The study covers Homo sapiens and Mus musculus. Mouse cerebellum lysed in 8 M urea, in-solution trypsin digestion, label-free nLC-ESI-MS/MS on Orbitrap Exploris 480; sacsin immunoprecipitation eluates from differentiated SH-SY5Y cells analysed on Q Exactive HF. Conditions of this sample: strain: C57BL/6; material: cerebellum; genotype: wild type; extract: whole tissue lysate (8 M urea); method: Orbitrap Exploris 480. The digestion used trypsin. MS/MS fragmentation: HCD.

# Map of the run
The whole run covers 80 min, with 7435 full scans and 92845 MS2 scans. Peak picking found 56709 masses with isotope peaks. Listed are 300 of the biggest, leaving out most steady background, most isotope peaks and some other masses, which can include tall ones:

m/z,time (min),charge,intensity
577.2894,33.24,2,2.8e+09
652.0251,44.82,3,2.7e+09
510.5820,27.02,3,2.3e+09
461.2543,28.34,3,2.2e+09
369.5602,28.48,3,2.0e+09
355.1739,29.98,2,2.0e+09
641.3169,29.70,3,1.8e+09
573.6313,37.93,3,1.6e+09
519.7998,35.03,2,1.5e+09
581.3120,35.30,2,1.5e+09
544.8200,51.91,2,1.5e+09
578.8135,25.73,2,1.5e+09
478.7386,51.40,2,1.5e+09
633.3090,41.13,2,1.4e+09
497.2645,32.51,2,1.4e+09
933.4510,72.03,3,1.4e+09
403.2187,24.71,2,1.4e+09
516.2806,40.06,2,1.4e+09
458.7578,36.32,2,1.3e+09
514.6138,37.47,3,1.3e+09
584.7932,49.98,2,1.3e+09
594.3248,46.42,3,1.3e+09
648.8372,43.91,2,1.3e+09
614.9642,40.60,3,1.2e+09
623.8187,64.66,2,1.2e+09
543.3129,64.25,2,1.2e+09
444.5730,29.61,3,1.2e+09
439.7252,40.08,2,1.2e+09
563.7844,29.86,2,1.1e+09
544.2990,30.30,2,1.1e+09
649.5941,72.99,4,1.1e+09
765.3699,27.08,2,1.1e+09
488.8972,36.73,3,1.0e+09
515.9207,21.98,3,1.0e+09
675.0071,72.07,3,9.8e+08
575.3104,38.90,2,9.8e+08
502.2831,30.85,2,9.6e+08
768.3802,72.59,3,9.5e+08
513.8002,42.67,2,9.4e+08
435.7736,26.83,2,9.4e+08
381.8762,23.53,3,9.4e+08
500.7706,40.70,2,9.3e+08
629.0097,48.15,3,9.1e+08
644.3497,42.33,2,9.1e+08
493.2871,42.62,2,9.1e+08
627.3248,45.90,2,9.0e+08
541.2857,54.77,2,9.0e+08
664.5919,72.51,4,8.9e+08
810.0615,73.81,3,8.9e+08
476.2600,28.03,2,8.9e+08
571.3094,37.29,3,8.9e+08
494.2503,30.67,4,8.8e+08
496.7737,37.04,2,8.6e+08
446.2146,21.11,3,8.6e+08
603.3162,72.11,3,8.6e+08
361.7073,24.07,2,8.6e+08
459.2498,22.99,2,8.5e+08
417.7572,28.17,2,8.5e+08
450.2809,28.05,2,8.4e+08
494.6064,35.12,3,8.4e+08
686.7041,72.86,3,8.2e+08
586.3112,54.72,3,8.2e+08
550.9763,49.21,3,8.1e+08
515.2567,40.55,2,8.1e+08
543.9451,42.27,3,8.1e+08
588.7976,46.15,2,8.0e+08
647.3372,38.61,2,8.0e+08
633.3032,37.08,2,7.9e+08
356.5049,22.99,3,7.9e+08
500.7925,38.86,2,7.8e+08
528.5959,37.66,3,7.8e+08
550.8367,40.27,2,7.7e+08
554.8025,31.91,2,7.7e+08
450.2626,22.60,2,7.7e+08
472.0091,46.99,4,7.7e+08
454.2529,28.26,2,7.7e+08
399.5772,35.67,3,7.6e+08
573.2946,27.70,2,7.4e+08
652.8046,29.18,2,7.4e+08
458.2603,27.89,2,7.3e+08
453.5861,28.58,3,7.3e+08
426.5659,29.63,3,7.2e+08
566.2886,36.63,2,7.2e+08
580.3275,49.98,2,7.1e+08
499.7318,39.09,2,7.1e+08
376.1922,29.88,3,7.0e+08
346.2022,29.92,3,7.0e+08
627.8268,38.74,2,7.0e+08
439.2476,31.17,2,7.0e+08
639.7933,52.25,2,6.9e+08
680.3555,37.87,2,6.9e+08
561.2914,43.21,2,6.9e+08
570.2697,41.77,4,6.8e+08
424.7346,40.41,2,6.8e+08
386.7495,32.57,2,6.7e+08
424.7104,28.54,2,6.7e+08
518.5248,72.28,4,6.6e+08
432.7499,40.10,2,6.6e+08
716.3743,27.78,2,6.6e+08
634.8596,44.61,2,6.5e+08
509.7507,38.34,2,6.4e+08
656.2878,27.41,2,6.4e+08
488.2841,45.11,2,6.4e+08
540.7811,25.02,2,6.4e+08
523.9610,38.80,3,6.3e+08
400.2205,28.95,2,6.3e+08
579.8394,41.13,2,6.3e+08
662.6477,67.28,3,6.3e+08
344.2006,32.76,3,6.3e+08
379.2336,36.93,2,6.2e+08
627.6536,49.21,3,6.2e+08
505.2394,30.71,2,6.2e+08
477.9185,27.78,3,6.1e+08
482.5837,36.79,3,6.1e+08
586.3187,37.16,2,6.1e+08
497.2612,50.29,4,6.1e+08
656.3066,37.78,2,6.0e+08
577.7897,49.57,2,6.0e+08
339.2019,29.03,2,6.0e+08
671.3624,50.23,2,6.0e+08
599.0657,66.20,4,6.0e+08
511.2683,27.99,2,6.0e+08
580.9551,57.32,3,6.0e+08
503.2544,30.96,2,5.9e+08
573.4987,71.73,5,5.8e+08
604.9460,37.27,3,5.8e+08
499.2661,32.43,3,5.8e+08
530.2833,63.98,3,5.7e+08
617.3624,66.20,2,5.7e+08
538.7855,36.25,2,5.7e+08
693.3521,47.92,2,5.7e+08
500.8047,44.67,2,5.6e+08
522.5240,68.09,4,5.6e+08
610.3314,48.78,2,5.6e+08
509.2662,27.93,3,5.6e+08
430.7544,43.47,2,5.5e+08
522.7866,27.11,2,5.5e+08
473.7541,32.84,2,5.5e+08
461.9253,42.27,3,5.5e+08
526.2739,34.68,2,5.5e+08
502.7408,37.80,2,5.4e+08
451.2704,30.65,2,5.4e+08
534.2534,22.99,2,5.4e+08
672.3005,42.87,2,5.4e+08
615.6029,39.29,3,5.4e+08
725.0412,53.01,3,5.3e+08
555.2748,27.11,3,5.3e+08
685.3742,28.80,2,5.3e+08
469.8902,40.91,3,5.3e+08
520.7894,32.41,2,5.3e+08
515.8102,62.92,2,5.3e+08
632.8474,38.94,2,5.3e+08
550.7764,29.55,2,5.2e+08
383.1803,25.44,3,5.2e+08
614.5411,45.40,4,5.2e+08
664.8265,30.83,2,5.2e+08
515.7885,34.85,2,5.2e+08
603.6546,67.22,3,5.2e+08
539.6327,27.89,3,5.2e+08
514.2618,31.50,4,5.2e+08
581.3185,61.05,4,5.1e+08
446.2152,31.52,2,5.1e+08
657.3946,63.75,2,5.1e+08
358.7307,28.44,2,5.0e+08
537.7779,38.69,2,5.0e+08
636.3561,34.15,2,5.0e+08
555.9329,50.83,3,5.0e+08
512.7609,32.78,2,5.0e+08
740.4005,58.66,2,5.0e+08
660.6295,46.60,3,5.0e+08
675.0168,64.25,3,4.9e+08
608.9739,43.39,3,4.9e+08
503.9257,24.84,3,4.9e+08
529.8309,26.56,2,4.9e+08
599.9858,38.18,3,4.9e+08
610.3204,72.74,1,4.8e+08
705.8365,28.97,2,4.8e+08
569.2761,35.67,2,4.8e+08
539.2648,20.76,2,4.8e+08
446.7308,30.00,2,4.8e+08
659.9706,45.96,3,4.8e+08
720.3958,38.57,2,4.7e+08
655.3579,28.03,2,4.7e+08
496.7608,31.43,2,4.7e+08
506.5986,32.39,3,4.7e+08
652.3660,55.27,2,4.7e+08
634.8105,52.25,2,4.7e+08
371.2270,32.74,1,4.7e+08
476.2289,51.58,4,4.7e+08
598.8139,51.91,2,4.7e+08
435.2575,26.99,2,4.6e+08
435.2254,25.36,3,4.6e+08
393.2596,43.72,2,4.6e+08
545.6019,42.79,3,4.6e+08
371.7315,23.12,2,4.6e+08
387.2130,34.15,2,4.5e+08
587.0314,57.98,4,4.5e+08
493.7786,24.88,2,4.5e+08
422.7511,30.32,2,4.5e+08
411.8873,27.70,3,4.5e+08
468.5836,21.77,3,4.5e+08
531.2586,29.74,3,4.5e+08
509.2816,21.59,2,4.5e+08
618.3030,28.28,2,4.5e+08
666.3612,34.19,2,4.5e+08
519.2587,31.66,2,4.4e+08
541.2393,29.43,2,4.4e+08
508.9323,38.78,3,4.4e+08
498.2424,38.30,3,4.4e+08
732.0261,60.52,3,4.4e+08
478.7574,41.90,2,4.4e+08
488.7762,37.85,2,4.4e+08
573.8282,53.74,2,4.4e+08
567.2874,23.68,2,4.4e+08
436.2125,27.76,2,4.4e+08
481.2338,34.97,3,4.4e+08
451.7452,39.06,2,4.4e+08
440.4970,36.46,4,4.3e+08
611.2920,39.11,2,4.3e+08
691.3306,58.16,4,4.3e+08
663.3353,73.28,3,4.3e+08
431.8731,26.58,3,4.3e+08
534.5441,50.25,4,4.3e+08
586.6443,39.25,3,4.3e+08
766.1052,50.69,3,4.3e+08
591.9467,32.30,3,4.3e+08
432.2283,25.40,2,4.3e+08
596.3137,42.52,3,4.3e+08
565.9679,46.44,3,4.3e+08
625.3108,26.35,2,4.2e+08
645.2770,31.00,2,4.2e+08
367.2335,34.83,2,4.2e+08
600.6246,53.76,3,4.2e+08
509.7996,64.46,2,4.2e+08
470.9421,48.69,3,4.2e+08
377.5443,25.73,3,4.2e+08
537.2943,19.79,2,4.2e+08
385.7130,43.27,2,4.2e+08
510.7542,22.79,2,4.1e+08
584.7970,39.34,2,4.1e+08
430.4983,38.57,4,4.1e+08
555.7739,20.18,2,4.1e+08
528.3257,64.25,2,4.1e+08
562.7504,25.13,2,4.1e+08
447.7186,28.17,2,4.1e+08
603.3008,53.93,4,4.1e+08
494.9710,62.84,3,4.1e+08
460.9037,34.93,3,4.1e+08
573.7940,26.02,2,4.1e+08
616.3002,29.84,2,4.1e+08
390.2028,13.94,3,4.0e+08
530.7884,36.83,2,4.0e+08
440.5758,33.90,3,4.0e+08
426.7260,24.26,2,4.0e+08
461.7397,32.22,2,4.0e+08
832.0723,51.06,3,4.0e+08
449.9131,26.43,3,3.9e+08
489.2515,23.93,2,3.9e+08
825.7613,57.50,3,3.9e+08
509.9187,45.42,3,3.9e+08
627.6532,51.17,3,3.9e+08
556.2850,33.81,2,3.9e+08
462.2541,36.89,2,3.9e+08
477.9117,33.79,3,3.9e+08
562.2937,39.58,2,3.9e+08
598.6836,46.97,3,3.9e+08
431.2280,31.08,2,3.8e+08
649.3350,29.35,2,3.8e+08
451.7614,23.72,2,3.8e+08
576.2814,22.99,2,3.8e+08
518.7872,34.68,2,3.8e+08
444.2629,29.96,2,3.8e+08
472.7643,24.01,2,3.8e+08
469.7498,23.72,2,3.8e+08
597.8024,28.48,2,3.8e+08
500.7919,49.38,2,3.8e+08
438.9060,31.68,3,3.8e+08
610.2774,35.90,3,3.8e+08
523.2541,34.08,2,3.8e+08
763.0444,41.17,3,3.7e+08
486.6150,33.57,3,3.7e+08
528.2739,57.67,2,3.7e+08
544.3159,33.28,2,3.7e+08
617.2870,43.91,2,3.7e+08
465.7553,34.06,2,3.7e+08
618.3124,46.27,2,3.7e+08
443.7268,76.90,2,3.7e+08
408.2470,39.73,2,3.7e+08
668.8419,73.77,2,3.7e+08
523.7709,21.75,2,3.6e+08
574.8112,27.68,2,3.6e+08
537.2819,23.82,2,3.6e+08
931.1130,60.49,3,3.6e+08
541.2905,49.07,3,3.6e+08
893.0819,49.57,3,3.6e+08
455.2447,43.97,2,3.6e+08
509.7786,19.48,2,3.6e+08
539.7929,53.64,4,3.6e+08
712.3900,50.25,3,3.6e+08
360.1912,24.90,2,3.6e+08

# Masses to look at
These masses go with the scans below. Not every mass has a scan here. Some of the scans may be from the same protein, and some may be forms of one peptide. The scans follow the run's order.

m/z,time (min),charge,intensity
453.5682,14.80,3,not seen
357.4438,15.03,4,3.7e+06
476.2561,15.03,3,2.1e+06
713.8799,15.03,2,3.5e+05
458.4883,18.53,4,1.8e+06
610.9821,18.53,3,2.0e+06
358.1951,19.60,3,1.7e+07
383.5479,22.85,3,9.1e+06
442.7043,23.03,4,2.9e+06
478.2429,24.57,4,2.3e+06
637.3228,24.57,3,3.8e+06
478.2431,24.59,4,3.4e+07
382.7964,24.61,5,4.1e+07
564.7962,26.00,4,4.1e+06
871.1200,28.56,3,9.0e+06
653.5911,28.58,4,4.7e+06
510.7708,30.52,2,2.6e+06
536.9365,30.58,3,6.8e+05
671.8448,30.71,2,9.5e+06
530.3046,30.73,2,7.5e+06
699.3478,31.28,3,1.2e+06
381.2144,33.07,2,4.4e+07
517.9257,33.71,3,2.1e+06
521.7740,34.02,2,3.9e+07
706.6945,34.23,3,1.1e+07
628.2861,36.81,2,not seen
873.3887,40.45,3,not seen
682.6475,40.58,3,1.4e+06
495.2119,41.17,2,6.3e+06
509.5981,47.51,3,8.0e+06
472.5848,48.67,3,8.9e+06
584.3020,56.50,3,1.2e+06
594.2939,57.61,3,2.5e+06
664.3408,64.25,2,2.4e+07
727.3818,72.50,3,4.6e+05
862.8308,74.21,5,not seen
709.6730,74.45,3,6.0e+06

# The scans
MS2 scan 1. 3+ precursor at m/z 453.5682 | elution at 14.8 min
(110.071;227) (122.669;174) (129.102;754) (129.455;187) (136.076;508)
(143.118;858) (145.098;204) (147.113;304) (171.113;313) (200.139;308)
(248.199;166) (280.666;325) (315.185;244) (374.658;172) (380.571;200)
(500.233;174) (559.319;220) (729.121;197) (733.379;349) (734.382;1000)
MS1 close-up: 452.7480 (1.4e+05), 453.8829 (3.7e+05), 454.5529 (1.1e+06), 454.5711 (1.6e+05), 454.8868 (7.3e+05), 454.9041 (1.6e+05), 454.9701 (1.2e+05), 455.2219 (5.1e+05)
Rank 1: unknown

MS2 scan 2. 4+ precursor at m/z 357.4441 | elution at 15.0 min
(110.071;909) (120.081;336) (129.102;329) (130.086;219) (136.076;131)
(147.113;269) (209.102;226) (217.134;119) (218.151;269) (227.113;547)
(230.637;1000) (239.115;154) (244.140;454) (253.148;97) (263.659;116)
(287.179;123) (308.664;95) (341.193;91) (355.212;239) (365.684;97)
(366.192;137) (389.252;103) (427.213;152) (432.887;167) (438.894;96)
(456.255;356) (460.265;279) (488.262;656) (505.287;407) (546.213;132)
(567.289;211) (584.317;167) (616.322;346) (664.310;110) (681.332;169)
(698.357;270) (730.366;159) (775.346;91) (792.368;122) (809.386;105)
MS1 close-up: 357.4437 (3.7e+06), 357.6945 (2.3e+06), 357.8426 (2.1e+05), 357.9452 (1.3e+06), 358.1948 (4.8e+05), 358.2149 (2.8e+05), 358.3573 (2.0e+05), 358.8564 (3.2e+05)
Rank 1: LSRPFQNQTHAK, very high
Peak assignments: y1 at 147.113, y2 at 218.151, y3 at 355.212, y4 at 456.255, y5 at 584.317, y6 at 698.357, y1-H2O at 129.102, y1-NH3 at 130.086, y5-NH3 at 567.289, y6-NH3 at 681.332, y7-NH3 at 809.386, internal SRP at 341.193, internal SRPF at 488.262, imm H at 110.071, imm F at 120.081

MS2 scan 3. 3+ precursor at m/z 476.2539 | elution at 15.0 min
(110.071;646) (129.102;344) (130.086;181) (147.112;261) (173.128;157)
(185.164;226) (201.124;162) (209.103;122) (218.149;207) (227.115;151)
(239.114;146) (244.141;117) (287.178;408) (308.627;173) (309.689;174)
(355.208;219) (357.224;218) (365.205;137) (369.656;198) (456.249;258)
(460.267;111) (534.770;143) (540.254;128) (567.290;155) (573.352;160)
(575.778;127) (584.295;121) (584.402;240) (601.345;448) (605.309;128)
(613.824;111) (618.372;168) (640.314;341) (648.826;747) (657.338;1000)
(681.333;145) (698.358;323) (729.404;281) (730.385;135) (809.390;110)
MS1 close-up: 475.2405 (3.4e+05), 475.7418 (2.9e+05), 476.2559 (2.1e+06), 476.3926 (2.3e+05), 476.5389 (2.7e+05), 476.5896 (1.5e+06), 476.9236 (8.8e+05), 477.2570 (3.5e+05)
The same neutral mass as scan 2, at another charge and at about the same time. Recurring here: that scan's y1, y2, y3 and y6.
Rank 1: LSRPFQNQTHAK, very high
Peak assignments: y1 at 147.112, y2 at 218.149, y3 at 355.208, y6 at 698.358, y10(2+) at 613.824, y11(2+) at 657.338, b2 at 201.124, b3 at 357.224, b5 at 601.345, b6 at 729.404, b6(2+) at 365.205, b10(2+) at 605.309, y1-H2O at 129.102, y1-NH3 at 130.086, y5-NH3 at 567.290, y6-NH3 at 681.333, y7-NH3 at 809.390, y11-NH3(2+) at 648.826, a2 at 173.128, a5 at 573.352, internal HA at 209.103, internal TH at 239.114, internal SR at 244.141, imm H at 110.071

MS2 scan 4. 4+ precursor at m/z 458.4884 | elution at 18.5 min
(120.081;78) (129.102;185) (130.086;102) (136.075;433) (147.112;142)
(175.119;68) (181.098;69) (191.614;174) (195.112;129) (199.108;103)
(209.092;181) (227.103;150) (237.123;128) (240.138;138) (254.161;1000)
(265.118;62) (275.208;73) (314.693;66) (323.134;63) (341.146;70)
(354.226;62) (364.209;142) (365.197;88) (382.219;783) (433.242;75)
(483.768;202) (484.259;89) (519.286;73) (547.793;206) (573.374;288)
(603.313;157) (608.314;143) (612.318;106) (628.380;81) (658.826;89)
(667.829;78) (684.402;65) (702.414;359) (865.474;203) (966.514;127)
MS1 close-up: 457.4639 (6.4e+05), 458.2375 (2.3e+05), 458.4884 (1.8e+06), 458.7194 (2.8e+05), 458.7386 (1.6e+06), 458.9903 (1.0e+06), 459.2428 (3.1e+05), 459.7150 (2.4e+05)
Rank 1: RPQPEEGATYEGIQKK, very high
Peak assignments: y1 at 147.112, y2 at 275.208, y5 at 573.374, y6 at 702.414, y7 at 865.474, y7(2+) at 433.242, y8 at 966.514, y8(2+) at 483.768, y9(2+) at 519.286, y10(2+) at 547.793, y11(2+) at 612.318, b2 at 254.161, b3 at 382.219, b3(2+) at 191.614, b4(2+) at 240.138, b5 at 608.314, y1-H2O at 129.102, y1-NH3 at 130.086, y6-H2O at 684.402, y11-H2O(2+) at 603.313, y12-H2O(2+) at 667.829, b3-H2O at 364.209, b3-NH3 at 365.197, a3 at 354.226, internal PE-CO at 199.108, internal PE-H2O at 209.092, internal PE at 227.103, internal TY-CO at 237.123, internal TY at 265.118, imm Y at 136.075

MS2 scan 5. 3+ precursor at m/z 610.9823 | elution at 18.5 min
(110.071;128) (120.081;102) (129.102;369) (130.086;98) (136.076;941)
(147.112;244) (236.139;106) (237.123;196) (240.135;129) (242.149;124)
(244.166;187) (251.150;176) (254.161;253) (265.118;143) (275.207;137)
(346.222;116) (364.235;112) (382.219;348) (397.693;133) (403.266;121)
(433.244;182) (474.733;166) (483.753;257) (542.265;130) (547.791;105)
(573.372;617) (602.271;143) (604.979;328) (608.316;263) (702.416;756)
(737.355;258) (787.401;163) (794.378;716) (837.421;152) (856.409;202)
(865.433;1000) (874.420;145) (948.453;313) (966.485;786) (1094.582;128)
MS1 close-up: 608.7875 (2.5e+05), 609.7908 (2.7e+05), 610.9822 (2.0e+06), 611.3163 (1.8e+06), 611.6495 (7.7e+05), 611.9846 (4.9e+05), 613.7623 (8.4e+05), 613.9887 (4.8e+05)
The same neutral mass as scan 4, at another charge and at about the same time. The peaks in common include that scan's b3, b5, y1, y2, y5, y6, y7(2+) and y10(2+).
Rank 1: RPQPEEGATYEGIQKK, very high
Peak assignments: y1 at 147.112, y2 at 275.207, y3 at 403.266, y5 at 573.372, y6 at 702.416, y7(2+) at 433.244, y10 at 1094.582, y10(2+) at 547.791, b2 at 254.161, b3 at 382.219, b5 at 608.316, b6 at 737.355, b7 at 794.378, b7(2+) at 397.693, y1-H2O at 129.102, y1-NH3 at 130.086, b9-H2O at 948.453, b9-H2O(2+) at 474.733, parent-H2O(3+) at 604.979, internal TY-CO at 237.123, internal IQ at 242.149, internal TY at 265.118, imm Y at 136.076

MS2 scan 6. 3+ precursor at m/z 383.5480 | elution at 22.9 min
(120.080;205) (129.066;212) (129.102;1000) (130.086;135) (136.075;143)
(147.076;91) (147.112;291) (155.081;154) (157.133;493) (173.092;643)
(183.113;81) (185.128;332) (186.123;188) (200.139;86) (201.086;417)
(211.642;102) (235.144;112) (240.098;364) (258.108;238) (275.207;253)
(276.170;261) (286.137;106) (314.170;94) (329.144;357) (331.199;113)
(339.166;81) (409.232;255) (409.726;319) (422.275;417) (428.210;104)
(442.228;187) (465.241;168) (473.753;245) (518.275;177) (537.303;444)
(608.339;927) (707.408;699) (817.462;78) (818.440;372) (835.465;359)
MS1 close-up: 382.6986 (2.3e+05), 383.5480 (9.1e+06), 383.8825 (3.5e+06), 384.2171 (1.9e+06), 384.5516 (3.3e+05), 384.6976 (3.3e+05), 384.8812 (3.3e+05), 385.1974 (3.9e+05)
Rank 1: IAEQVADFKK, very high
Peak assignments: y1 at 147.112, y2 at 275.207, y3 at 422.275, y3(2+) at 211.642, y4 at 537.303, y5 at 608.339, y6 at 707.408, y7 at 835.465, y9(2+) at 518.275, b2 at 185.128, b3 at 314.170, b4 at 442.228, y1-H2O at 129.102, y1-NH3 at 130.086, y7-H2O at 817.462, y7-NH3 at 818.440, y7-H2O(2+) at 409.232, y7-NH3(2+) at 409.726, y8-H2O(2+) at 473.753, a2 at 157.133, internal AE-CO at 173.092, internal AE at 201.086, internal EQ-H2O at 240.098, internal EQ at 258.108, internal FK at 276.170, internal VAD at 286.137, internal AEQ at 329.144, internal AEQV at 428.210, imm F at 120.080

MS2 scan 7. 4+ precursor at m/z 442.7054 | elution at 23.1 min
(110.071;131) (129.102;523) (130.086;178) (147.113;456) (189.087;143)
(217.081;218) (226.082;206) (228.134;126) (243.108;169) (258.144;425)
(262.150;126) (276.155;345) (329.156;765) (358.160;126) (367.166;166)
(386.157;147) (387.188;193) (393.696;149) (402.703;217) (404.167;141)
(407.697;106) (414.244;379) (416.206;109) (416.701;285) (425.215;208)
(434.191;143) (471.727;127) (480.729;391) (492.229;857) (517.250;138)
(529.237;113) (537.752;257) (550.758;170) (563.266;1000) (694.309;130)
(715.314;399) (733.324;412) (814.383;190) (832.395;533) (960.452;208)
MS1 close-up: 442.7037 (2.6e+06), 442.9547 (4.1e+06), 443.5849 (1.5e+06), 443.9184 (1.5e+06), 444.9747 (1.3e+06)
Rank 1: EHHLSEVQNMASEEK, very high
Peak assignments: y1 at 147.113, y2 at 276.155, y4 at 492.229, y5 at 563.266, y6 at 694.309, b3 at 404.167, b4 at 517.250, b6 at 733.324, b6(2+) at 367.166, b7 at 832.395, b7(2+) at 416.701, b8 at 960.452, b8(2+) at 480.729, b9(2+) at 537.752, y1-H2O at 129.102, y1-NH3 at 130.086, y2-H2O at 258.144, y3-H2O at 387.188, b3-H2O at 386.157, b6-H2O at 715.314, b6-H2O(2+) at 358.160, b7-H2O at 814.383, b7-H2O(2+) at 407.697, b8-H2O(2+) at 471.727, b9-NH3(2+) at 529.237, internal SE-CO at 189.087, internal SE at 217.081, internal VQ at 228.134, internal QN at 243.108, imm H at 110.071

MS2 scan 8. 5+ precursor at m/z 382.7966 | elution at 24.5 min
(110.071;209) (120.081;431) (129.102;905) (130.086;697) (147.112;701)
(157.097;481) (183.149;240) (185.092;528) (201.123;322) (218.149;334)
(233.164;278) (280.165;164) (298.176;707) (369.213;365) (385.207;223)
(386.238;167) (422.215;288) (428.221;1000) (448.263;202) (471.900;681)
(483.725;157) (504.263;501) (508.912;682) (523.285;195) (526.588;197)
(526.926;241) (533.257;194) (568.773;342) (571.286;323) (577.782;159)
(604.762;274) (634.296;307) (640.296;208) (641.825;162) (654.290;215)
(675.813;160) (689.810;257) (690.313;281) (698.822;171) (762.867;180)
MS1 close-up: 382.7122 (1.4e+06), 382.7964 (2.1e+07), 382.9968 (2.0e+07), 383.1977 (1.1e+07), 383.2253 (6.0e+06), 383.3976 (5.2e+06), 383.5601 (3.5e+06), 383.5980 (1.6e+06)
Rank 1: SPLAQMEEERREHVAK, very high
Peak assignments: y1 at 147.112, y2 at 218.149, y7(2+) at 448.263, y9(3+) at 385.207, y10(2+) at 641.825, y10(3+) at 428.221, y11(3+) at 471.900, b2 at 185.092, b3 at 298.176, b4 at 369.213, y1-H2O at 129.102, y1-NH3 at 130.086, y2-NH3 at 201.123, y12-NH3(2+) at 762.867, b3-H2O at 280.165, a2 at 157.097, imm H at 110.071

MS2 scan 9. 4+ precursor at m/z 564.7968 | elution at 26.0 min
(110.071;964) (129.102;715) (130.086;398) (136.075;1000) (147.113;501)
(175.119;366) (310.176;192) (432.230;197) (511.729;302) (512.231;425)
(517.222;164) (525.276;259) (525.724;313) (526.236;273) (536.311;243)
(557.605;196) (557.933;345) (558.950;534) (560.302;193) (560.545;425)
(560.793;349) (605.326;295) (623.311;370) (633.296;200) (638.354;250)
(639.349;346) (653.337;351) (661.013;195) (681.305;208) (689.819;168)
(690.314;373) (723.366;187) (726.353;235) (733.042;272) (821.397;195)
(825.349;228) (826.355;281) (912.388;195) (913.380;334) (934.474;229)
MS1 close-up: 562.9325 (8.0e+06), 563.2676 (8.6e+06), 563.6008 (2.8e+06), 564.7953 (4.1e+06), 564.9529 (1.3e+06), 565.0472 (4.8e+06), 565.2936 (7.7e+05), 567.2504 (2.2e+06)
Rank 1: RRQLQEERPELSESELTR, high
Peak assignments: y1 at 175.119, y5 at 605.326, y7 at 821.397, y8 at 934.474, y12(2+) at 723.366, b15(3+) at 623.311, b16(3+) at 661.013, b10-NH3(2+) at 653.337, parent-H2O(4+) at 560.302, parent-NH3(4+) at 560.545, parent-NH3(4+) isotope at 560.793

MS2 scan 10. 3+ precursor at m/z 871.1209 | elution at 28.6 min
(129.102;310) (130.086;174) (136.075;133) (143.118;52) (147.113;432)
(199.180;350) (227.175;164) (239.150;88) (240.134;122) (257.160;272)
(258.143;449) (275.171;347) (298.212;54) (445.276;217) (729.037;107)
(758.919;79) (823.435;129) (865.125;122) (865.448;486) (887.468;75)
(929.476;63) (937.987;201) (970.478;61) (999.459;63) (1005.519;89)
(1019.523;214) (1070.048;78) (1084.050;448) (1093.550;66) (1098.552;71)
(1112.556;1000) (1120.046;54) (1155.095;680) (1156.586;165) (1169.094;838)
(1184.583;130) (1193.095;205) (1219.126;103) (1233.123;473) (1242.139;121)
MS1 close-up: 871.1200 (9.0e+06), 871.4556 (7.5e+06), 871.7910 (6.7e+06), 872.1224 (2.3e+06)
Rank 1: LIAEGTAPRRPQPEEGATYEGIQK, high
Peak assignments: y1 at 147.113, y2 at 275.171, y4 at 445.276, y22(2+) at 1193.095, b2 at 227.175, b3 at 298.212, b14(2+) at 758.919, b15(2+) at 823.435, b17(2+) at 887.468, b18(2+) at 937.987, b19(2+) at 1019.523, b20(2+) at 1084.050, b21(2+) at 1112.556, b22(2+) at 1169.094, b23(2+) at 1233.123, y1-H2O at 129.102, y1-NH3 at 130.086, y2-H2O at 257.160, y2-NH3 at 258.143, y22-NH3(2+) at 1184.583, b18-NH3(2+) at 929.476, a2 at 199.180, parent-NH3(3+) at 865.448, imm Y at 136.075

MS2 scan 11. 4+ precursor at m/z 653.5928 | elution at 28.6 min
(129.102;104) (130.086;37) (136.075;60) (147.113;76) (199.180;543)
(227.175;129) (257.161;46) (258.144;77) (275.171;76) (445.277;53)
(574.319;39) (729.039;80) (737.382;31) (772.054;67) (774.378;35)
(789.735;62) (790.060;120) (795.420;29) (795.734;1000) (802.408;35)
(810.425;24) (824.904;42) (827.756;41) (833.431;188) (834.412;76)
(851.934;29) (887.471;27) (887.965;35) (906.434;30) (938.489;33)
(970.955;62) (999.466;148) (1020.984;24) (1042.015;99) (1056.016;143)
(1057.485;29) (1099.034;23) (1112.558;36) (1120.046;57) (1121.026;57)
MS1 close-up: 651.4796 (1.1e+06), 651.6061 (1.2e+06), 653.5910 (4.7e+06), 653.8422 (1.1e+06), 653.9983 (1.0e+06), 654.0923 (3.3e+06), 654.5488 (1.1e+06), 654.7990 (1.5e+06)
The same neutral mass as scan 10, in a different charge state and at about the same time. Shared peaks include that scan's b2, b17(2+), b21(2+), y1, y2 and y4.
Rank 1: LIAEGTAPRRPQPEEGATYEGIQK, very high
Peak assignments: y1 at 147.113, y2 at 275.171, y4 at 445.277, y5 at 574.319, y6 at 737.382, y20(3+) at 729.039, y21(3+) at 772.054, y22(3+) at 795.734, y23(3+) at 833.431, b2 at 227.175, b17(2+) at 887.471, b21(2+) at 1112.558, y1-H2O at 129.102, y1-NH3 at 130.086, y2-H2O at 257.161, y2-NH3 at 258.144, a2 at 199.180, imm Y at 136.075, b17(2+) isotope at 887.965

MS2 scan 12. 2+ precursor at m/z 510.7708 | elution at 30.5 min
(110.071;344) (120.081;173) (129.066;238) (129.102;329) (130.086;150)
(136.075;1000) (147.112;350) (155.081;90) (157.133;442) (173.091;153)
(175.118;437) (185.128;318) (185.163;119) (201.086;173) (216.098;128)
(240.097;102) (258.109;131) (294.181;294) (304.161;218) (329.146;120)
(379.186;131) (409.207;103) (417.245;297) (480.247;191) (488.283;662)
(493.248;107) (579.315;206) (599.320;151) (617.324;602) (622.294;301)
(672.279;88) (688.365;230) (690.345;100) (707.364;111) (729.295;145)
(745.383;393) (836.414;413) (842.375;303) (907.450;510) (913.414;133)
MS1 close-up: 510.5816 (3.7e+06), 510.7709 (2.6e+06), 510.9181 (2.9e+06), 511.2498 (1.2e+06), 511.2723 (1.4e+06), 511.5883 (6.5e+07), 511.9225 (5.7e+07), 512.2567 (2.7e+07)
Against scan 6, the neutral mass is about 128.10 Da lighter. The peaks in common include that scan's b2 and y1. Shifted by that mass: scan 6's y3 to 294.181 (y2 here), y4 to 409.207 (y3 here), y5 to 480.247 (y4 here), y6 to 579.315 (y5 here).
Rank 1: IAEQVADFK, very high
Peak assignments: y1 at 147.112, y2 at 294.181, y3 at 409.207, y4 at 480.247, y5 at 579.315, y7 at 836.414, y8 at 907.450, b2 at 185.128, y1-H2O at 129.102, y1-NH3 at 130.086, y6-NH3 at 690.345, a2 at 157.133, internal AEQ at 329.146, imm F at 120.081

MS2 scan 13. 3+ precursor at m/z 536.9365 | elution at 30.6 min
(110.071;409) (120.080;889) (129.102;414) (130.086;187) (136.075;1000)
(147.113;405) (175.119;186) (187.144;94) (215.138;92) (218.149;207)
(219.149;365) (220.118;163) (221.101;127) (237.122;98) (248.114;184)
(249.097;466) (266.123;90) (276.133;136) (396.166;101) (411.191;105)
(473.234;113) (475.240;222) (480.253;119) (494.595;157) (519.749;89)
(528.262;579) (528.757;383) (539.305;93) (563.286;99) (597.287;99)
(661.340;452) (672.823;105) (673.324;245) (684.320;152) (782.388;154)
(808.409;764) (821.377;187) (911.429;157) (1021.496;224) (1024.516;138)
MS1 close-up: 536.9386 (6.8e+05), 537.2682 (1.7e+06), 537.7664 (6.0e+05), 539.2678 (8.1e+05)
Rank 1: VFQNVSLHSSYEAK, high
Peak assignments: y1 at 147.113, y2 at 218.149, y5 at 597.287, y6 at 684.320, y7 at 821.377, y7(2+) at 411.191, y9 at 1021.496, y1-H2O at 129.102, y1-NH3 at 130.086, y12-H2O(2+) at 672.823, y12-NH3(2+) at 673.324, a2 at 219.149, internal FQ at 276.133, imm H at 110.071, imm F at 120.080, imm Y at 136.075
Probably mixed in: YGTYTLENEHLNR, charge 3, m/z 537.25; its peaks: y1 at 175.119, y4 at 539.305, y6 at 782.388, y7 at 911.429, y8 at 1024.516

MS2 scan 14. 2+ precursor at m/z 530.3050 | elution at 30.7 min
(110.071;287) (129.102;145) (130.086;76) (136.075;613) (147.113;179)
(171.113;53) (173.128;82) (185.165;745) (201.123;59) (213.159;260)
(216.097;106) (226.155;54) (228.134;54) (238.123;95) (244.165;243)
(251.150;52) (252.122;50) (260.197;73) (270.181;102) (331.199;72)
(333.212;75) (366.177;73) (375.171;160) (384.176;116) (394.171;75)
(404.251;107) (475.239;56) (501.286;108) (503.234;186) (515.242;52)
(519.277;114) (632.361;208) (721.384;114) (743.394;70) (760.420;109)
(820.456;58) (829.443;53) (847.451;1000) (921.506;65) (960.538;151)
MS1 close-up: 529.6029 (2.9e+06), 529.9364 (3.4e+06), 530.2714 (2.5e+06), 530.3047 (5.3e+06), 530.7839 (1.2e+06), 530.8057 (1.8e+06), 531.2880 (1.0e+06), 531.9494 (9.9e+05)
Rank 1: VLSQLDASVK, very high
Peak assignments: y1 at 147.113, y3 at 333.212, y4 at 404.251, y5 at 519.277, y6 at 632.361, y7 at 760.420, y8 at 847.451, y9 at 960.538, b2 at 213.159, y1-H2O at 129.102, y1-NH3 at 130.086, y7-NH3 at 743.394, y8-H2O at 829.443, a2 at 185.165, internal LS-CO at 173.128, internal LS at 201.123, internal SQ at 216.097
Probably mixed in: HLDHYTVYNLSPK, charge 3, m/z 529.60; its peaks: y2 at 244.165, b2 at 251.150, y3 at 331.199, b3 at 366.177, b4 at 503.234, y6 at 721.384, y7 at 820.456, y8 at 921.506

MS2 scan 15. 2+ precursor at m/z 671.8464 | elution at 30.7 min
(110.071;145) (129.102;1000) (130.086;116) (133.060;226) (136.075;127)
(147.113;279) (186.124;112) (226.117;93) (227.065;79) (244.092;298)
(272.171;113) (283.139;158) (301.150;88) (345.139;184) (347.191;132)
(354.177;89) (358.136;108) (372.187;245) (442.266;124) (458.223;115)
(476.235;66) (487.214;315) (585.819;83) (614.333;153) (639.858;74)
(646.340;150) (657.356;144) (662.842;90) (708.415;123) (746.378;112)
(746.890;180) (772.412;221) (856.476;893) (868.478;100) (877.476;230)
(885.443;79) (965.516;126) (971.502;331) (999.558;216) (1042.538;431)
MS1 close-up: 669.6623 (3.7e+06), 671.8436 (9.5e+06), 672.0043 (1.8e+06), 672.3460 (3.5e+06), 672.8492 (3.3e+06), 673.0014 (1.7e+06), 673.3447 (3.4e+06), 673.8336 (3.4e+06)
Rank 1: DGKADPLGLEAEK, very high
Peak assignments: y1 at 147.113, y3 at 347.191, y4 at 476.235, y6 at 646.340, y8 at 856.476, y9 at 971.502, y10 at 1042.538, y11(2+) at 585.819, y12(2+) at 614.333, b3 at 301.150, b4 at 372.187, b5 at 487.214, y1-H2O at 129.102, y1-NH3 at 130.086, y4-H2O at 458.223, b3-H2O at 283.139, b4-H2O at 354.177, parent-H2O(2+) at 662.842, internal GK at 186.124

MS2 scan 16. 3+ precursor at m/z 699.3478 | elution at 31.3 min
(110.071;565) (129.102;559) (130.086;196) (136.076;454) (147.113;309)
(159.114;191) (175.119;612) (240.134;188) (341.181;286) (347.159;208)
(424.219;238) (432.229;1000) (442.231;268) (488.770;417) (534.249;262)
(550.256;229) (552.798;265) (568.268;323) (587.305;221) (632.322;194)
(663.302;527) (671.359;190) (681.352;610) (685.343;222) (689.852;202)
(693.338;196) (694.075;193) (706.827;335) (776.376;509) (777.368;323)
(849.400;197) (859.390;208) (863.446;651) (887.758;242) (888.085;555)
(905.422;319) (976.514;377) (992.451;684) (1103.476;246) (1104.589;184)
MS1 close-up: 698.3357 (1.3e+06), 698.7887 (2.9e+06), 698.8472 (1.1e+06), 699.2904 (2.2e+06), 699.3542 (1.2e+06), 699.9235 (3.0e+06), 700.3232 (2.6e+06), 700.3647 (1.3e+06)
Rank 1: LHRVNQDLQSELEAQC[Carbamidomethyl]R, high
Peak assignments: y1 at 175.119, y4 at 534.249, y6 at 776.376, y7 at 905.422, y8 at 992.451, b7 at 863.446, b7(2+) at 432.229, b8(2+) at 488.770, b9 at 1104.589, b9(2+) at 552.798, y9-NH3 at 1103.476, b10-H2O(2+) at 587.305, parent-H2O(3+) at 693.338, internal LEAQ at 442.231, imm H at 110.071

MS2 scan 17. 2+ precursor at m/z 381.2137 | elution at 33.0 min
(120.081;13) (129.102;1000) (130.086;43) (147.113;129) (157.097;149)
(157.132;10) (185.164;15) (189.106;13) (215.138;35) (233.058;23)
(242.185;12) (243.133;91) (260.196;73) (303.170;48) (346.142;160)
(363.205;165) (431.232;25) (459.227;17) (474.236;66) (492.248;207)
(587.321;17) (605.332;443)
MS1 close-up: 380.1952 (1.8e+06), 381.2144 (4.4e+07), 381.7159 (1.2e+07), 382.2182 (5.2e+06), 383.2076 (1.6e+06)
Rank 1: GVIECLK, very high
Peak assignments: y1 at 147.113, y2 at 260.196, y3 at 363.205, y4 at 492.248, y5 at 605.332, y5(2+) at 303.170, b2 at 157.097, y1-NH3 at 130.086, y4-H2O at 474.236, y5-H2O at 587.321, a2 at 129.102, a3 at 242.185, internal IE-CO at 215.138, internal EC at 233.058, internal IE at 243.133, internal IEC at 346.142, internal IECL at 459.227

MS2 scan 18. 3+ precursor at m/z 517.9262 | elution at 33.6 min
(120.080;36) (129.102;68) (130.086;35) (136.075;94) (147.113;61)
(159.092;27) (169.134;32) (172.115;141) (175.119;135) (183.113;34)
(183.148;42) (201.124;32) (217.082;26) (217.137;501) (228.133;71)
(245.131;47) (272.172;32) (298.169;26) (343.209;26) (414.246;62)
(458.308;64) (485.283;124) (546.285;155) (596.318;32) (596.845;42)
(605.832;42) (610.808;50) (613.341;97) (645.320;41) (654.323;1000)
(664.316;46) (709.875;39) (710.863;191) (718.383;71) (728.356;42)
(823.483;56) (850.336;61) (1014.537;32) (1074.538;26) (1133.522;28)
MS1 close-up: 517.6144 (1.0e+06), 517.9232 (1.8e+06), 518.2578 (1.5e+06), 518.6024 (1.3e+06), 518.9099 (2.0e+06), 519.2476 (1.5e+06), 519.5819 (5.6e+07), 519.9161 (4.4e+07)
Rank 1: MISESGSRMDVLAR, high
Peak assignments: y1 at 175.119, y4 at 458.308, y10(2+) at 546.285, y11(2+) at 610.808, y12(2+) at 654.323, y13(2+) at 710.863, b2 at 245.131, y10-NH3 at 1074.538, y12-H2O(2+) at 645.320, a2 at 217.137, internal IS-H2O at 183.113, internal IS at 201.124, internal SE at 217.082
Probably mixed in: VSVQNEAPLQAAAPR, charge 3, m/z 517.61; its peaks: y2 at 272.172, y3 at 343.209, y4 at 414.246, y5 at 485.283, y6 at 613.341, b7 at 728.356, y8 at 823.483

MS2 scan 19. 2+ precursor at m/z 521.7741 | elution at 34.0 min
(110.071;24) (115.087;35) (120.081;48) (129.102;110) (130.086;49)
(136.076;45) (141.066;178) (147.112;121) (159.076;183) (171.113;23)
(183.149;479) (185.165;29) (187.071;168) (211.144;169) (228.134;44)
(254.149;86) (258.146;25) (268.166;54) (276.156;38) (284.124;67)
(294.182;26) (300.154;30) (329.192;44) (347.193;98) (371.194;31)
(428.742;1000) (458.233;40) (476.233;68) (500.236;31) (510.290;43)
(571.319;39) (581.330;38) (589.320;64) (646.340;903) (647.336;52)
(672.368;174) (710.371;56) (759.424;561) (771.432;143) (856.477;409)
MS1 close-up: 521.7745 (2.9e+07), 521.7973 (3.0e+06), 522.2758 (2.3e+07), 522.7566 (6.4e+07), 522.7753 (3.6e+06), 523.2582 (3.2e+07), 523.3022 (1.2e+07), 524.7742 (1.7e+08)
Against scan 15, this peptide measures about 300.14 Da lighter. Recurring here: scan 15's y1, y3, y4, y6 and y8. Moved by the same mass: scan 15's b5 to 187.071 (b2 here).
Rank 1: ADPLGLEAEK, very high
Peak assignments: y1 at 147.112, y2 at 276.156, y3 at 347.193, y4 at 476.233, y5 at 589.320, y6 at 646.340, y7 at 759.424, y8 at 856.477, y8(2+) at 428.742, b2 at 187.071, b3 at 284.124, y1-H2O at 129.102, y1-NH3 at 130.086, y2-H2O at 258.146, a2 at 159.076, internal LG at 171.113, internal PL-CO at 183.149, internal PL at 211.144, internal PLG at 268.166, internal GLE at 300.154, internal GLEA at 371.194, internal PLGLE at 510.290, internal PLGLEA at 581.330
Probably mixed in: GTIVTIEGPR, charge 2, m/z 521.80; its peaks: y3 at 329.192, y4 at 458.233, y5 at 571.319, y6 at 672.368, y7 at 771.432

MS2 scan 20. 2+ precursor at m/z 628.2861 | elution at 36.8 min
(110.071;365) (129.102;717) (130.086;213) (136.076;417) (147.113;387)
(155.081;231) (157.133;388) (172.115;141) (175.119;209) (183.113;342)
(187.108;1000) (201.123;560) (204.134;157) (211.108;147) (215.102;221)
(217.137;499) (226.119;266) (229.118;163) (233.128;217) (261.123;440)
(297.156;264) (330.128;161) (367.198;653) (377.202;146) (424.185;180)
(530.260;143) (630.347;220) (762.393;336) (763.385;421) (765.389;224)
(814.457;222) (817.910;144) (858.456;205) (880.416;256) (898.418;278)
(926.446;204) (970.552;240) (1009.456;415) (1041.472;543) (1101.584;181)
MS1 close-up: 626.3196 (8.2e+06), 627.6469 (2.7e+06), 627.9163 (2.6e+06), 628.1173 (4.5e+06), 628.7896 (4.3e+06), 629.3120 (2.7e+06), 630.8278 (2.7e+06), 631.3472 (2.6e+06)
Rank 1: DVDYSDALTEK, very high
Peak assignments: y1 at 147.113, y3 at 377.202, y7 at 763.385, y8 at 926.446, y9 at 1041.472, b2 at 215.102, b3 at 330.128, y1-H2O at 129.102, y1-NH3 at 130.086, a2 at 187.108, imm Y at 136.076

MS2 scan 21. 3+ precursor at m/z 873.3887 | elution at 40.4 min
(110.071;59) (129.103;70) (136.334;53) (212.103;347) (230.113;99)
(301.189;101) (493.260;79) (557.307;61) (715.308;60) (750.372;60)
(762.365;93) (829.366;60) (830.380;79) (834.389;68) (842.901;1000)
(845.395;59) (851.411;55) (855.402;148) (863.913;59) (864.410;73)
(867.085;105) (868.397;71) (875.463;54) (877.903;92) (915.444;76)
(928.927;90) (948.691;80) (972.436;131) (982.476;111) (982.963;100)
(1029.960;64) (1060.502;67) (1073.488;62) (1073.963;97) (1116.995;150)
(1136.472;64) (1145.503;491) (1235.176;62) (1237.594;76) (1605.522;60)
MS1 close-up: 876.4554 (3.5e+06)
Rank 1: ASAVGSSDSGDPGCLEAEPGELERER, high
Peak assignments: y8(2+) at 493.260, y15(2+) at 842.901, y17(2+) at 928.927, y18(2+) at 972.436, y19(2+) at 1029.960, y20(2+) at 1073.488, y21(2+) at 1116.995, y22(2+) at 1145.503, b3 at 230.113, y15-NH3(2+) at 834.389, b3-H2O at 212.103

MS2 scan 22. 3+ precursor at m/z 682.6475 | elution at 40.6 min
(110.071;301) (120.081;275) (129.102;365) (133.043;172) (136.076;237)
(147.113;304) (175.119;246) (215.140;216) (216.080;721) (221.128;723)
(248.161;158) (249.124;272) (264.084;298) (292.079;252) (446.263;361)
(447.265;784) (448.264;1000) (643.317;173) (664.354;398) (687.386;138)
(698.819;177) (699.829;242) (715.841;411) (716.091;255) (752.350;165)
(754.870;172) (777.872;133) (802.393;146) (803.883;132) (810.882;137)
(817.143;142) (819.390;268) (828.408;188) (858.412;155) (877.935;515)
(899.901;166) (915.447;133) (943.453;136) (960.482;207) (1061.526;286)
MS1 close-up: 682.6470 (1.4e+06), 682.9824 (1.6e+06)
Rank 1: C[Carbamidomethyl]MVEQLSHTENTLQAER, high
Peak assignments: y1 at 175.119, y8 at 960.482, y9 at 1061.526, y11(2+) at 643.317, y14(2+) at 828.408, y15(2+) at 877.935, y16(2+) at 943.453, b2 at 292.079, y13-H2O(2+) at 754.870, y14-H2O(2+) at 819.390, a1 at 133.043, a2 at 264.084, imm H at 110.071

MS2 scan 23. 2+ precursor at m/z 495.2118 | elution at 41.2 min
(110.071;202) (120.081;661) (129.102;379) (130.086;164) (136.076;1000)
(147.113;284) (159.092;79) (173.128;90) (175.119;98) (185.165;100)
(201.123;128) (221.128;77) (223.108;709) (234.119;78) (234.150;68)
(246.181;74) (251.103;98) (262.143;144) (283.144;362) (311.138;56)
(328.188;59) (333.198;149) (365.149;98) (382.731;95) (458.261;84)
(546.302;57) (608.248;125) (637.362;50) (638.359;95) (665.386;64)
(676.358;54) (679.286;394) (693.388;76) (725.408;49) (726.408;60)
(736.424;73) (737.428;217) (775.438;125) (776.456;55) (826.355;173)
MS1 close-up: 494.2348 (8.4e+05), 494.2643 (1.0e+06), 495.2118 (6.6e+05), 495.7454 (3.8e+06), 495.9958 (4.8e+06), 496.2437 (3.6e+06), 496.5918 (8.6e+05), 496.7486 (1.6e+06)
Rank 1: YFAGWCDK, very high
Peak assignments: y1 at 147.113, y2 at 262.143, y3 at 365.149, y5 at 608.248, y6 at 679.286, y7 at 826.355, b2 at 311.138, y1-H2O at 129.102, y1-NH3 at 130.086, a2 at 283.144, imm F at 120.081, imm Y at 136.076, imm W at 159.092

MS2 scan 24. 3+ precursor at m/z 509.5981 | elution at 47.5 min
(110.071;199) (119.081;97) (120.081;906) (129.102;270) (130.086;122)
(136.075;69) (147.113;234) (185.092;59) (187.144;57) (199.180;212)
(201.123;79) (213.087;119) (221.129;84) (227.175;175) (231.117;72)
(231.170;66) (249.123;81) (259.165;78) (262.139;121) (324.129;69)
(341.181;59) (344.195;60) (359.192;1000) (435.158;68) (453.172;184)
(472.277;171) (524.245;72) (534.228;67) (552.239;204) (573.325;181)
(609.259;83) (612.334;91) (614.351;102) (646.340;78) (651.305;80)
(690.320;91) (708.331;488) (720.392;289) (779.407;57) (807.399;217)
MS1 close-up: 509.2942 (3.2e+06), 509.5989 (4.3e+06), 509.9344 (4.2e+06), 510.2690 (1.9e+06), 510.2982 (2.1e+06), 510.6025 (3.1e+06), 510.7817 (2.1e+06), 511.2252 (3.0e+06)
Rank 1: EGHEVVGVFTIPDK, very high
Peak assignments: y1 at 147.113, y2 at 262.139, y3 at 359.192, y4 at 472.277, y5 at 573.325, y6 at 720.392, b3 at 324.129, b4 at 453.172, b5 at 552.239, b6 at 651.305, b7 at 708.331, b8 at 807.399, y1-H2O at 129.102, y1-NH3 at 130.086, y3-H2O at 341.181, b4-H2O at 435.158, b5-H2O at 534.228, b7-H2O at 690.320, a5 at 524.245, a8 at 779.407, internal PD-CO at 185.092, internal PD at 213.087, internal FT-CO at 221.129, internal FT at 249.123, imm H at 110.071, imm F at 120.081

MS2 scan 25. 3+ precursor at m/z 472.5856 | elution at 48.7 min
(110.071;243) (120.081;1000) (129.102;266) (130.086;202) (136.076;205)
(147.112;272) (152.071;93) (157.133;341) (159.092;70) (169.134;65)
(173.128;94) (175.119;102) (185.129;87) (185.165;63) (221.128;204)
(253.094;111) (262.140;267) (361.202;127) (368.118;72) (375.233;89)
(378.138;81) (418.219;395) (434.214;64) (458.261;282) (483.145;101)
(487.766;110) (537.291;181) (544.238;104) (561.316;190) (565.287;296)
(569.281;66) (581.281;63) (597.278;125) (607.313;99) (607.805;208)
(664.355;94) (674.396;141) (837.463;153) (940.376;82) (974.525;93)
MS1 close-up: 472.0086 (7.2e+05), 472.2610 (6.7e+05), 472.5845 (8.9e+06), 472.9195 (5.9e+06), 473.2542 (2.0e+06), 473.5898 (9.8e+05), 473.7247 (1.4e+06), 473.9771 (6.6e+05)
Rank 1: ALQEHYIWSLR, very high
Peak assignments: y1 at 175.119, y3 at 375.233, y4 at 561.316, y5 at 674.396, y6 at 837.463, y7 at 974.525, y7(2+) at 487.766, b2 at 185.129, y9-H2O(2+) at 607.313, y9-NH3(2+) at 607.805, y10-NH3(2+) at 664.355, a2 at 157.133, imm H at 110.071, imm Y at 136.076, imm W at 159.092

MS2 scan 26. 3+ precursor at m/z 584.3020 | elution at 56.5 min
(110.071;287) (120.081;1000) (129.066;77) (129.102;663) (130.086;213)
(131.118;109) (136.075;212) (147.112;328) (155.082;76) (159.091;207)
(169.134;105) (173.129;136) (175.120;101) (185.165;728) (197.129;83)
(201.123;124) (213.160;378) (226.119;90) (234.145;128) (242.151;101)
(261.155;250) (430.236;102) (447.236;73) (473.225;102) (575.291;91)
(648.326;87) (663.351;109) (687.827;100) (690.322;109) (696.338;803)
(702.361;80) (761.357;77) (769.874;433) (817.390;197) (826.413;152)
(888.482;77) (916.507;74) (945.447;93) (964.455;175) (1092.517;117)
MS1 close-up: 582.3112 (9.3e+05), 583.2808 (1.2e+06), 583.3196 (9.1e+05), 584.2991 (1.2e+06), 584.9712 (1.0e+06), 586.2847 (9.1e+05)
Rank 1: VLFPGRDYIDQWNK, very high
Peak assignments: y1 at 147.112, y2 at 261.155, y3 at 447.236, y4 at 575.291, y5 at 690.322, y11(2+) at 696.338, y12(2+) at 769.874, y13(2+) at 826.413, b2 at 213.160, y1-H2O at 129.102, y1-NH3 at 130.086, y11-NH3(2+) at 687.827, y12-NH3(2+) at 761.357, a2 at 185.165, internal PG at 155.082, internal PGRDYI at 702.361, imm F at 120.081, imm Y at 136.075, imm W at 159.091

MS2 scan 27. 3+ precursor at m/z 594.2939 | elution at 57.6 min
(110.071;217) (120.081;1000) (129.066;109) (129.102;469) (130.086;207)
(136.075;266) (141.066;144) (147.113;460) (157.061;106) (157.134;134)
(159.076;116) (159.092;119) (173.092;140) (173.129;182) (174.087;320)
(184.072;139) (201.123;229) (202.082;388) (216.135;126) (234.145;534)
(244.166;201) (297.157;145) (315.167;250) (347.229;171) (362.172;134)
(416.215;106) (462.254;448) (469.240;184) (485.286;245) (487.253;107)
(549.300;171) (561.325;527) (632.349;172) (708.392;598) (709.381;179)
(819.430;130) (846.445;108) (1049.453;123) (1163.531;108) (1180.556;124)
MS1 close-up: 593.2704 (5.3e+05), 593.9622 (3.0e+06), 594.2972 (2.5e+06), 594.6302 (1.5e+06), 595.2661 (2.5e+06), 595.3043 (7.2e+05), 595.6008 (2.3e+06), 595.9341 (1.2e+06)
Rank 1: NSLTALDDNQFVDISK as its M+1 isotope, moderate; or NSLTALDDN[Deamidated]QFVDISK, very low
Peak assignments (best match): y1 at 147.113, y2 at 234.145, y3 at 347.229, y4 at 462.254, y5 at 561.325, y6 at 708.392, y10 at 1180.556, b2 at 202.082, b3 at 315.167, b4 at 416.215, b5 at 487.253, y1-H2O at 129.102, y1-NH3 at 130.086, y2-H2O at 216.135, y7-NH3 at 819.430, y10-NH3 at 1163.531, b2-H2O at 184.072, b3-H2O at 297.157, b5-H2O at 469.240, a2 at 174.087, internal TA at 173.092, internal SL-CO at 173.129, internal SL at 201.123, internal FVD at 362.172, imm F at 120.081

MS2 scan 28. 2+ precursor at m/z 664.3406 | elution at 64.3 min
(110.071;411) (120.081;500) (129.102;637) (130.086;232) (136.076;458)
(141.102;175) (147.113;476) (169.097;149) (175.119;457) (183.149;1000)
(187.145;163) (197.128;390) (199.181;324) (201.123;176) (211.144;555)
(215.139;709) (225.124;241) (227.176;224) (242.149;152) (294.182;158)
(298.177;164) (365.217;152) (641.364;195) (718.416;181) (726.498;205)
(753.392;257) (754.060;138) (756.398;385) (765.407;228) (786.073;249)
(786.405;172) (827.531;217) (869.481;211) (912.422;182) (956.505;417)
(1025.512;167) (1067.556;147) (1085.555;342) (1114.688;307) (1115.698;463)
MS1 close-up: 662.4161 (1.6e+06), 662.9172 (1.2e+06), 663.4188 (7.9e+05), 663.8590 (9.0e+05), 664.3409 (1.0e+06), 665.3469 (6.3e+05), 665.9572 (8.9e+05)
Rank 1: ELESLDYLAFK, very high
Peak assignments: y1 at 147.113, y2 at 294.182, y3 at 365.217, y5 at 641.364, y6 at 756.398, y7 at 869.481, y8 at 956.505, y9 at 1085.555, y1-H2O at 129.102, y1-NH3 at 130.086, y9-H2O at 1067.556, b2-H2O at 225.124, a2 at 215.139, imm F at 120.081, imm Y at 136.076

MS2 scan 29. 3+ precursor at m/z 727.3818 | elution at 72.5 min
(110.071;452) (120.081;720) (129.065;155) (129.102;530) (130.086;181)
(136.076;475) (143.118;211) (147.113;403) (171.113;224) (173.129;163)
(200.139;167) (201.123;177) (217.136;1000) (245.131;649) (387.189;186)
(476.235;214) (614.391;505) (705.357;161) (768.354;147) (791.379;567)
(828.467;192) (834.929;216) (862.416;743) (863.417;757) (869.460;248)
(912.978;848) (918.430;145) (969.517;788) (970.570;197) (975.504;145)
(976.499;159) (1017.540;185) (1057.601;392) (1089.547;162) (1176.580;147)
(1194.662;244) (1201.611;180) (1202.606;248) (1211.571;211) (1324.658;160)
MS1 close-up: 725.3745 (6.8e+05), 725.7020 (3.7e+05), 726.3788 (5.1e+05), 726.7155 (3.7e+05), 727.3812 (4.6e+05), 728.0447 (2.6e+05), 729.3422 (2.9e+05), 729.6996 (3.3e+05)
Rank 1: unassigned

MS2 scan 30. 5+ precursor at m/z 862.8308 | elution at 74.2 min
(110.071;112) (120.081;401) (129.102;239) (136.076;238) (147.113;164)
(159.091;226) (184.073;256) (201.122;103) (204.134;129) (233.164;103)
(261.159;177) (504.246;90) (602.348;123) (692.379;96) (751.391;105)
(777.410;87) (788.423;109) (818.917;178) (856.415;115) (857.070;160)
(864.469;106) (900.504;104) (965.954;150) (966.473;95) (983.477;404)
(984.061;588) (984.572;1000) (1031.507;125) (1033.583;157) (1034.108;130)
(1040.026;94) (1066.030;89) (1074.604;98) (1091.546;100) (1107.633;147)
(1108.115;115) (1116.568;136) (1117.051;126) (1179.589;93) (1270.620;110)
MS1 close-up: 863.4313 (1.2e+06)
Rank 1: RTWEHYIHVLTEAVDDITSIDDFLAVSESHILEDVNK, high
Peak assignments: y1 at 147.113, y2 at 261.159, y11 at 1270.620, y14(2+) at 777.410, y17(2+) at 965.954, y19(2+) at 1066.030, y20(2+) at 1116.568, b13(2+) at 818.917, b16(2+) at 983.477, b17(2+) at 1040.026, y1-H2O at 129.102, b17-NH3(2+) at 1031.507, imm H at 110.071, imm F at 120.081, imm Y at 136.076, imm W at 159.091

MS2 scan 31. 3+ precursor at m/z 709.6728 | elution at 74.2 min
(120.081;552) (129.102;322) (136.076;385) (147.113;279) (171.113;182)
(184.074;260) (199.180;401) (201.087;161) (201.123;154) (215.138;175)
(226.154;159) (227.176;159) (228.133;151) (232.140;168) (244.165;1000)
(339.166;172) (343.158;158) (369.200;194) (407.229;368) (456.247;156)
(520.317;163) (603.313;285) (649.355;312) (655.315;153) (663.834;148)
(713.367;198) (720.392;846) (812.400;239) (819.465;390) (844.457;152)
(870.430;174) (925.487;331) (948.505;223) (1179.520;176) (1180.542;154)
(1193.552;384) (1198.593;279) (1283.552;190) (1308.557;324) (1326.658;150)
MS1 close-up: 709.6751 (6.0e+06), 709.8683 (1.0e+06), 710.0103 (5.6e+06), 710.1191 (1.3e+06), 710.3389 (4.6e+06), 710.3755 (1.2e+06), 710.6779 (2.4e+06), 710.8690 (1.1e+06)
Rank 1: LGDGLFLQCCEEVAELYPK, very high
Peak assignments: y1 at 147.113, y2 at 244.165, y3 at 407.229, y4 at 520.317, y5 at 649.355, y6 at 720.392, y7 at 819.465, y8 at 948.505, y11 at 1283.552, b2 at 171.113, b4 at 343.158, b5 at 456.247, b6 at 603.313, b8 at 844.457, b11 at 1179.520, b12 at 1308.557, y1-H2O at 129.102, y2-H2O at 226.154, internal AE at 201.087, imm F at 120.081, imm Y at 136.076

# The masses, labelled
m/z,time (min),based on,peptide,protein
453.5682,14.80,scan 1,unassigned,-
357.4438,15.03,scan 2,LSRPFQNQTHAK,Mapk9 (or a close relative)
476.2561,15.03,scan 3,LSRPFQNQTHAK,Mapk9 (or a close relative)
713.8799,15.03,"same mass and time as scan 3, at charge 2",LSRPFQNQTHAK,Mapk9 (or a close relative)
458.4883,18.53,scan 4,RPQPEEGATYEGIQKK,Aldh1l1
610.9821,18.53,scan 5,RPQPEEGATYEGIQKK,Aldh1l1
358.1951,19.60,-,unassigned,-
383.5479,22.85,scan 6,IAEQVADFKK,Ctnna3
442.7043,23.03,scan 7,EHHLSEVQNMASEEK,Idh3b
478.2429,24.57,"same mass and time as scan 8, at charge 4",SPLAQMEEERREHVAK,Septin7
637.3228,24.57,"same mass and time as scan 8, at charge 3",SPLAQMEEERREHVAK,Septin7
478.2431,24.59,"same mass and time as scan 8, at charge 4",SPLAQMEEERREHVAK,Septin7
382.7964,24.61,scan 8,SPLAQMEEERREHVAK,Septin7
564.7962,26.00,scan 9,RRQLQEERPELSESELTR,Ubtf
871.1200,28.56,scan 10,LIAEGTAPRRPQPEEGATYEGIQK,Aldh1l1
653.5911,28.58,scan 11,LIAEGTAPRRPQPEEGATYEGIQK,Aldh1l1
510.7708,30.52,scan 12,IAEQVADFK,Ctnna3
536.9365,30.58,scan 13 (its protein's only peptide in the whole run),VFQNVSLHSSYEAK,Epg5 (rests on one peptide)
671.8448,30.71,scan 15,DGKADPLGLEAEK,Aldh1l1
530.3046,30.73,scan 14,VLSQLDASVK,Mprip
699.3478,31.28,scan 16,LHRVNQDLQSELEAQC[Carbamidomethyl]R,Mprip
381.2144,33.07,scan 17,GVIECLK,Idh3b
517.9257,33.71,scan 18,MISESGSRMDVLAR,Ctnna3
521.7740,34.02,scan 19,ADPLGLEAEK,Aldh1l1
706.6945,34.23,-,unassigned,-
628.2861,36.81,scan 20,DVDYSDALTEK,Smarca2
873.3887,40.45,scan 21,ASAVGSSDSGDPGCLEAEPGELERER,Mprip
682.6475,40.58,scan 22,C[Carbamidomethyl]MVEQLSHTENTLQAER,Mprip
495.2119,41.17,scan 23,YFAGWCDK,Aldh1l1 (or a close relative)
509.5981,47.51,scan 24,EGHEVVGVFTIPDK,Aldh1l1
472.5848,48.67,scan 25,ALQEHYIWSLR,Mprip
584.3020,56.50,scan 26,VLFPGRDYIDQWNK,Mapk9
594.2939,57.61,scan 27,NSLTALDDNQFVDISK as its M+1 isotope (uncertain),Ctnna3
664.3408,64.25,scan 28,ELESLDYLAFK,Ctnna3
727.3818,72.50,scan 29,unassigned,-
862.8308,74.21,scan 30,RTWEHYIHVLTEAVDDITSIDDFLAVSESHILEDVNK,Ctnna3
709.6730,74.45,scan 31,LGDGLFLQCCEEVAELYPK,Idh3b

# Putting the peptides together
- Scans 2, 3 and 26: 2 peptides of Mitogen-activated protein kinase 9 (Mapk9, Q9WTU6). These scans cover residues 57-68 and 223-236 of its 423 residues. 1 of the peptides could also come from a close relative.
- Scans 4, 5, 10, 11, 15, 19, 23 and 24: 6 peptides of Cytosolic 10-formyltetrahydrofolate dehydrogenase (Aldh1l1, Q8R0Y6). These scans cover residues 22-48, 182-206 and 532-539 of its 902 residues. 1 of the peptides could also come from a close relative.
- Scans 6, 12, 18, 27, 28 and 30: 6 peptides of Catenin alpha-3 (Ctnna3, Q65CL1). These scans cover residues 180-190, 484-520, 596-611, 673-682 and 737-750 of its 895 residues.
- Scans 7, 17 and 31: 3 peptides of Isocitrate dehydrogenase [NAD] subunit, mitochondrial (Idh3b, Q91VA7). These scans cover residues 81-95, 180-186 and 223-241 of its 384 residues.
- Scans 14, 16, 21, 22 and 25: 5 peptides of Myosin phosphatase Rho-interacting protein (Mprip, Q5SWZ5). These scans cover residues 522-547, 698-714, 1797-1813, 1816-1825 and 1862-1872 of its 2269 residues.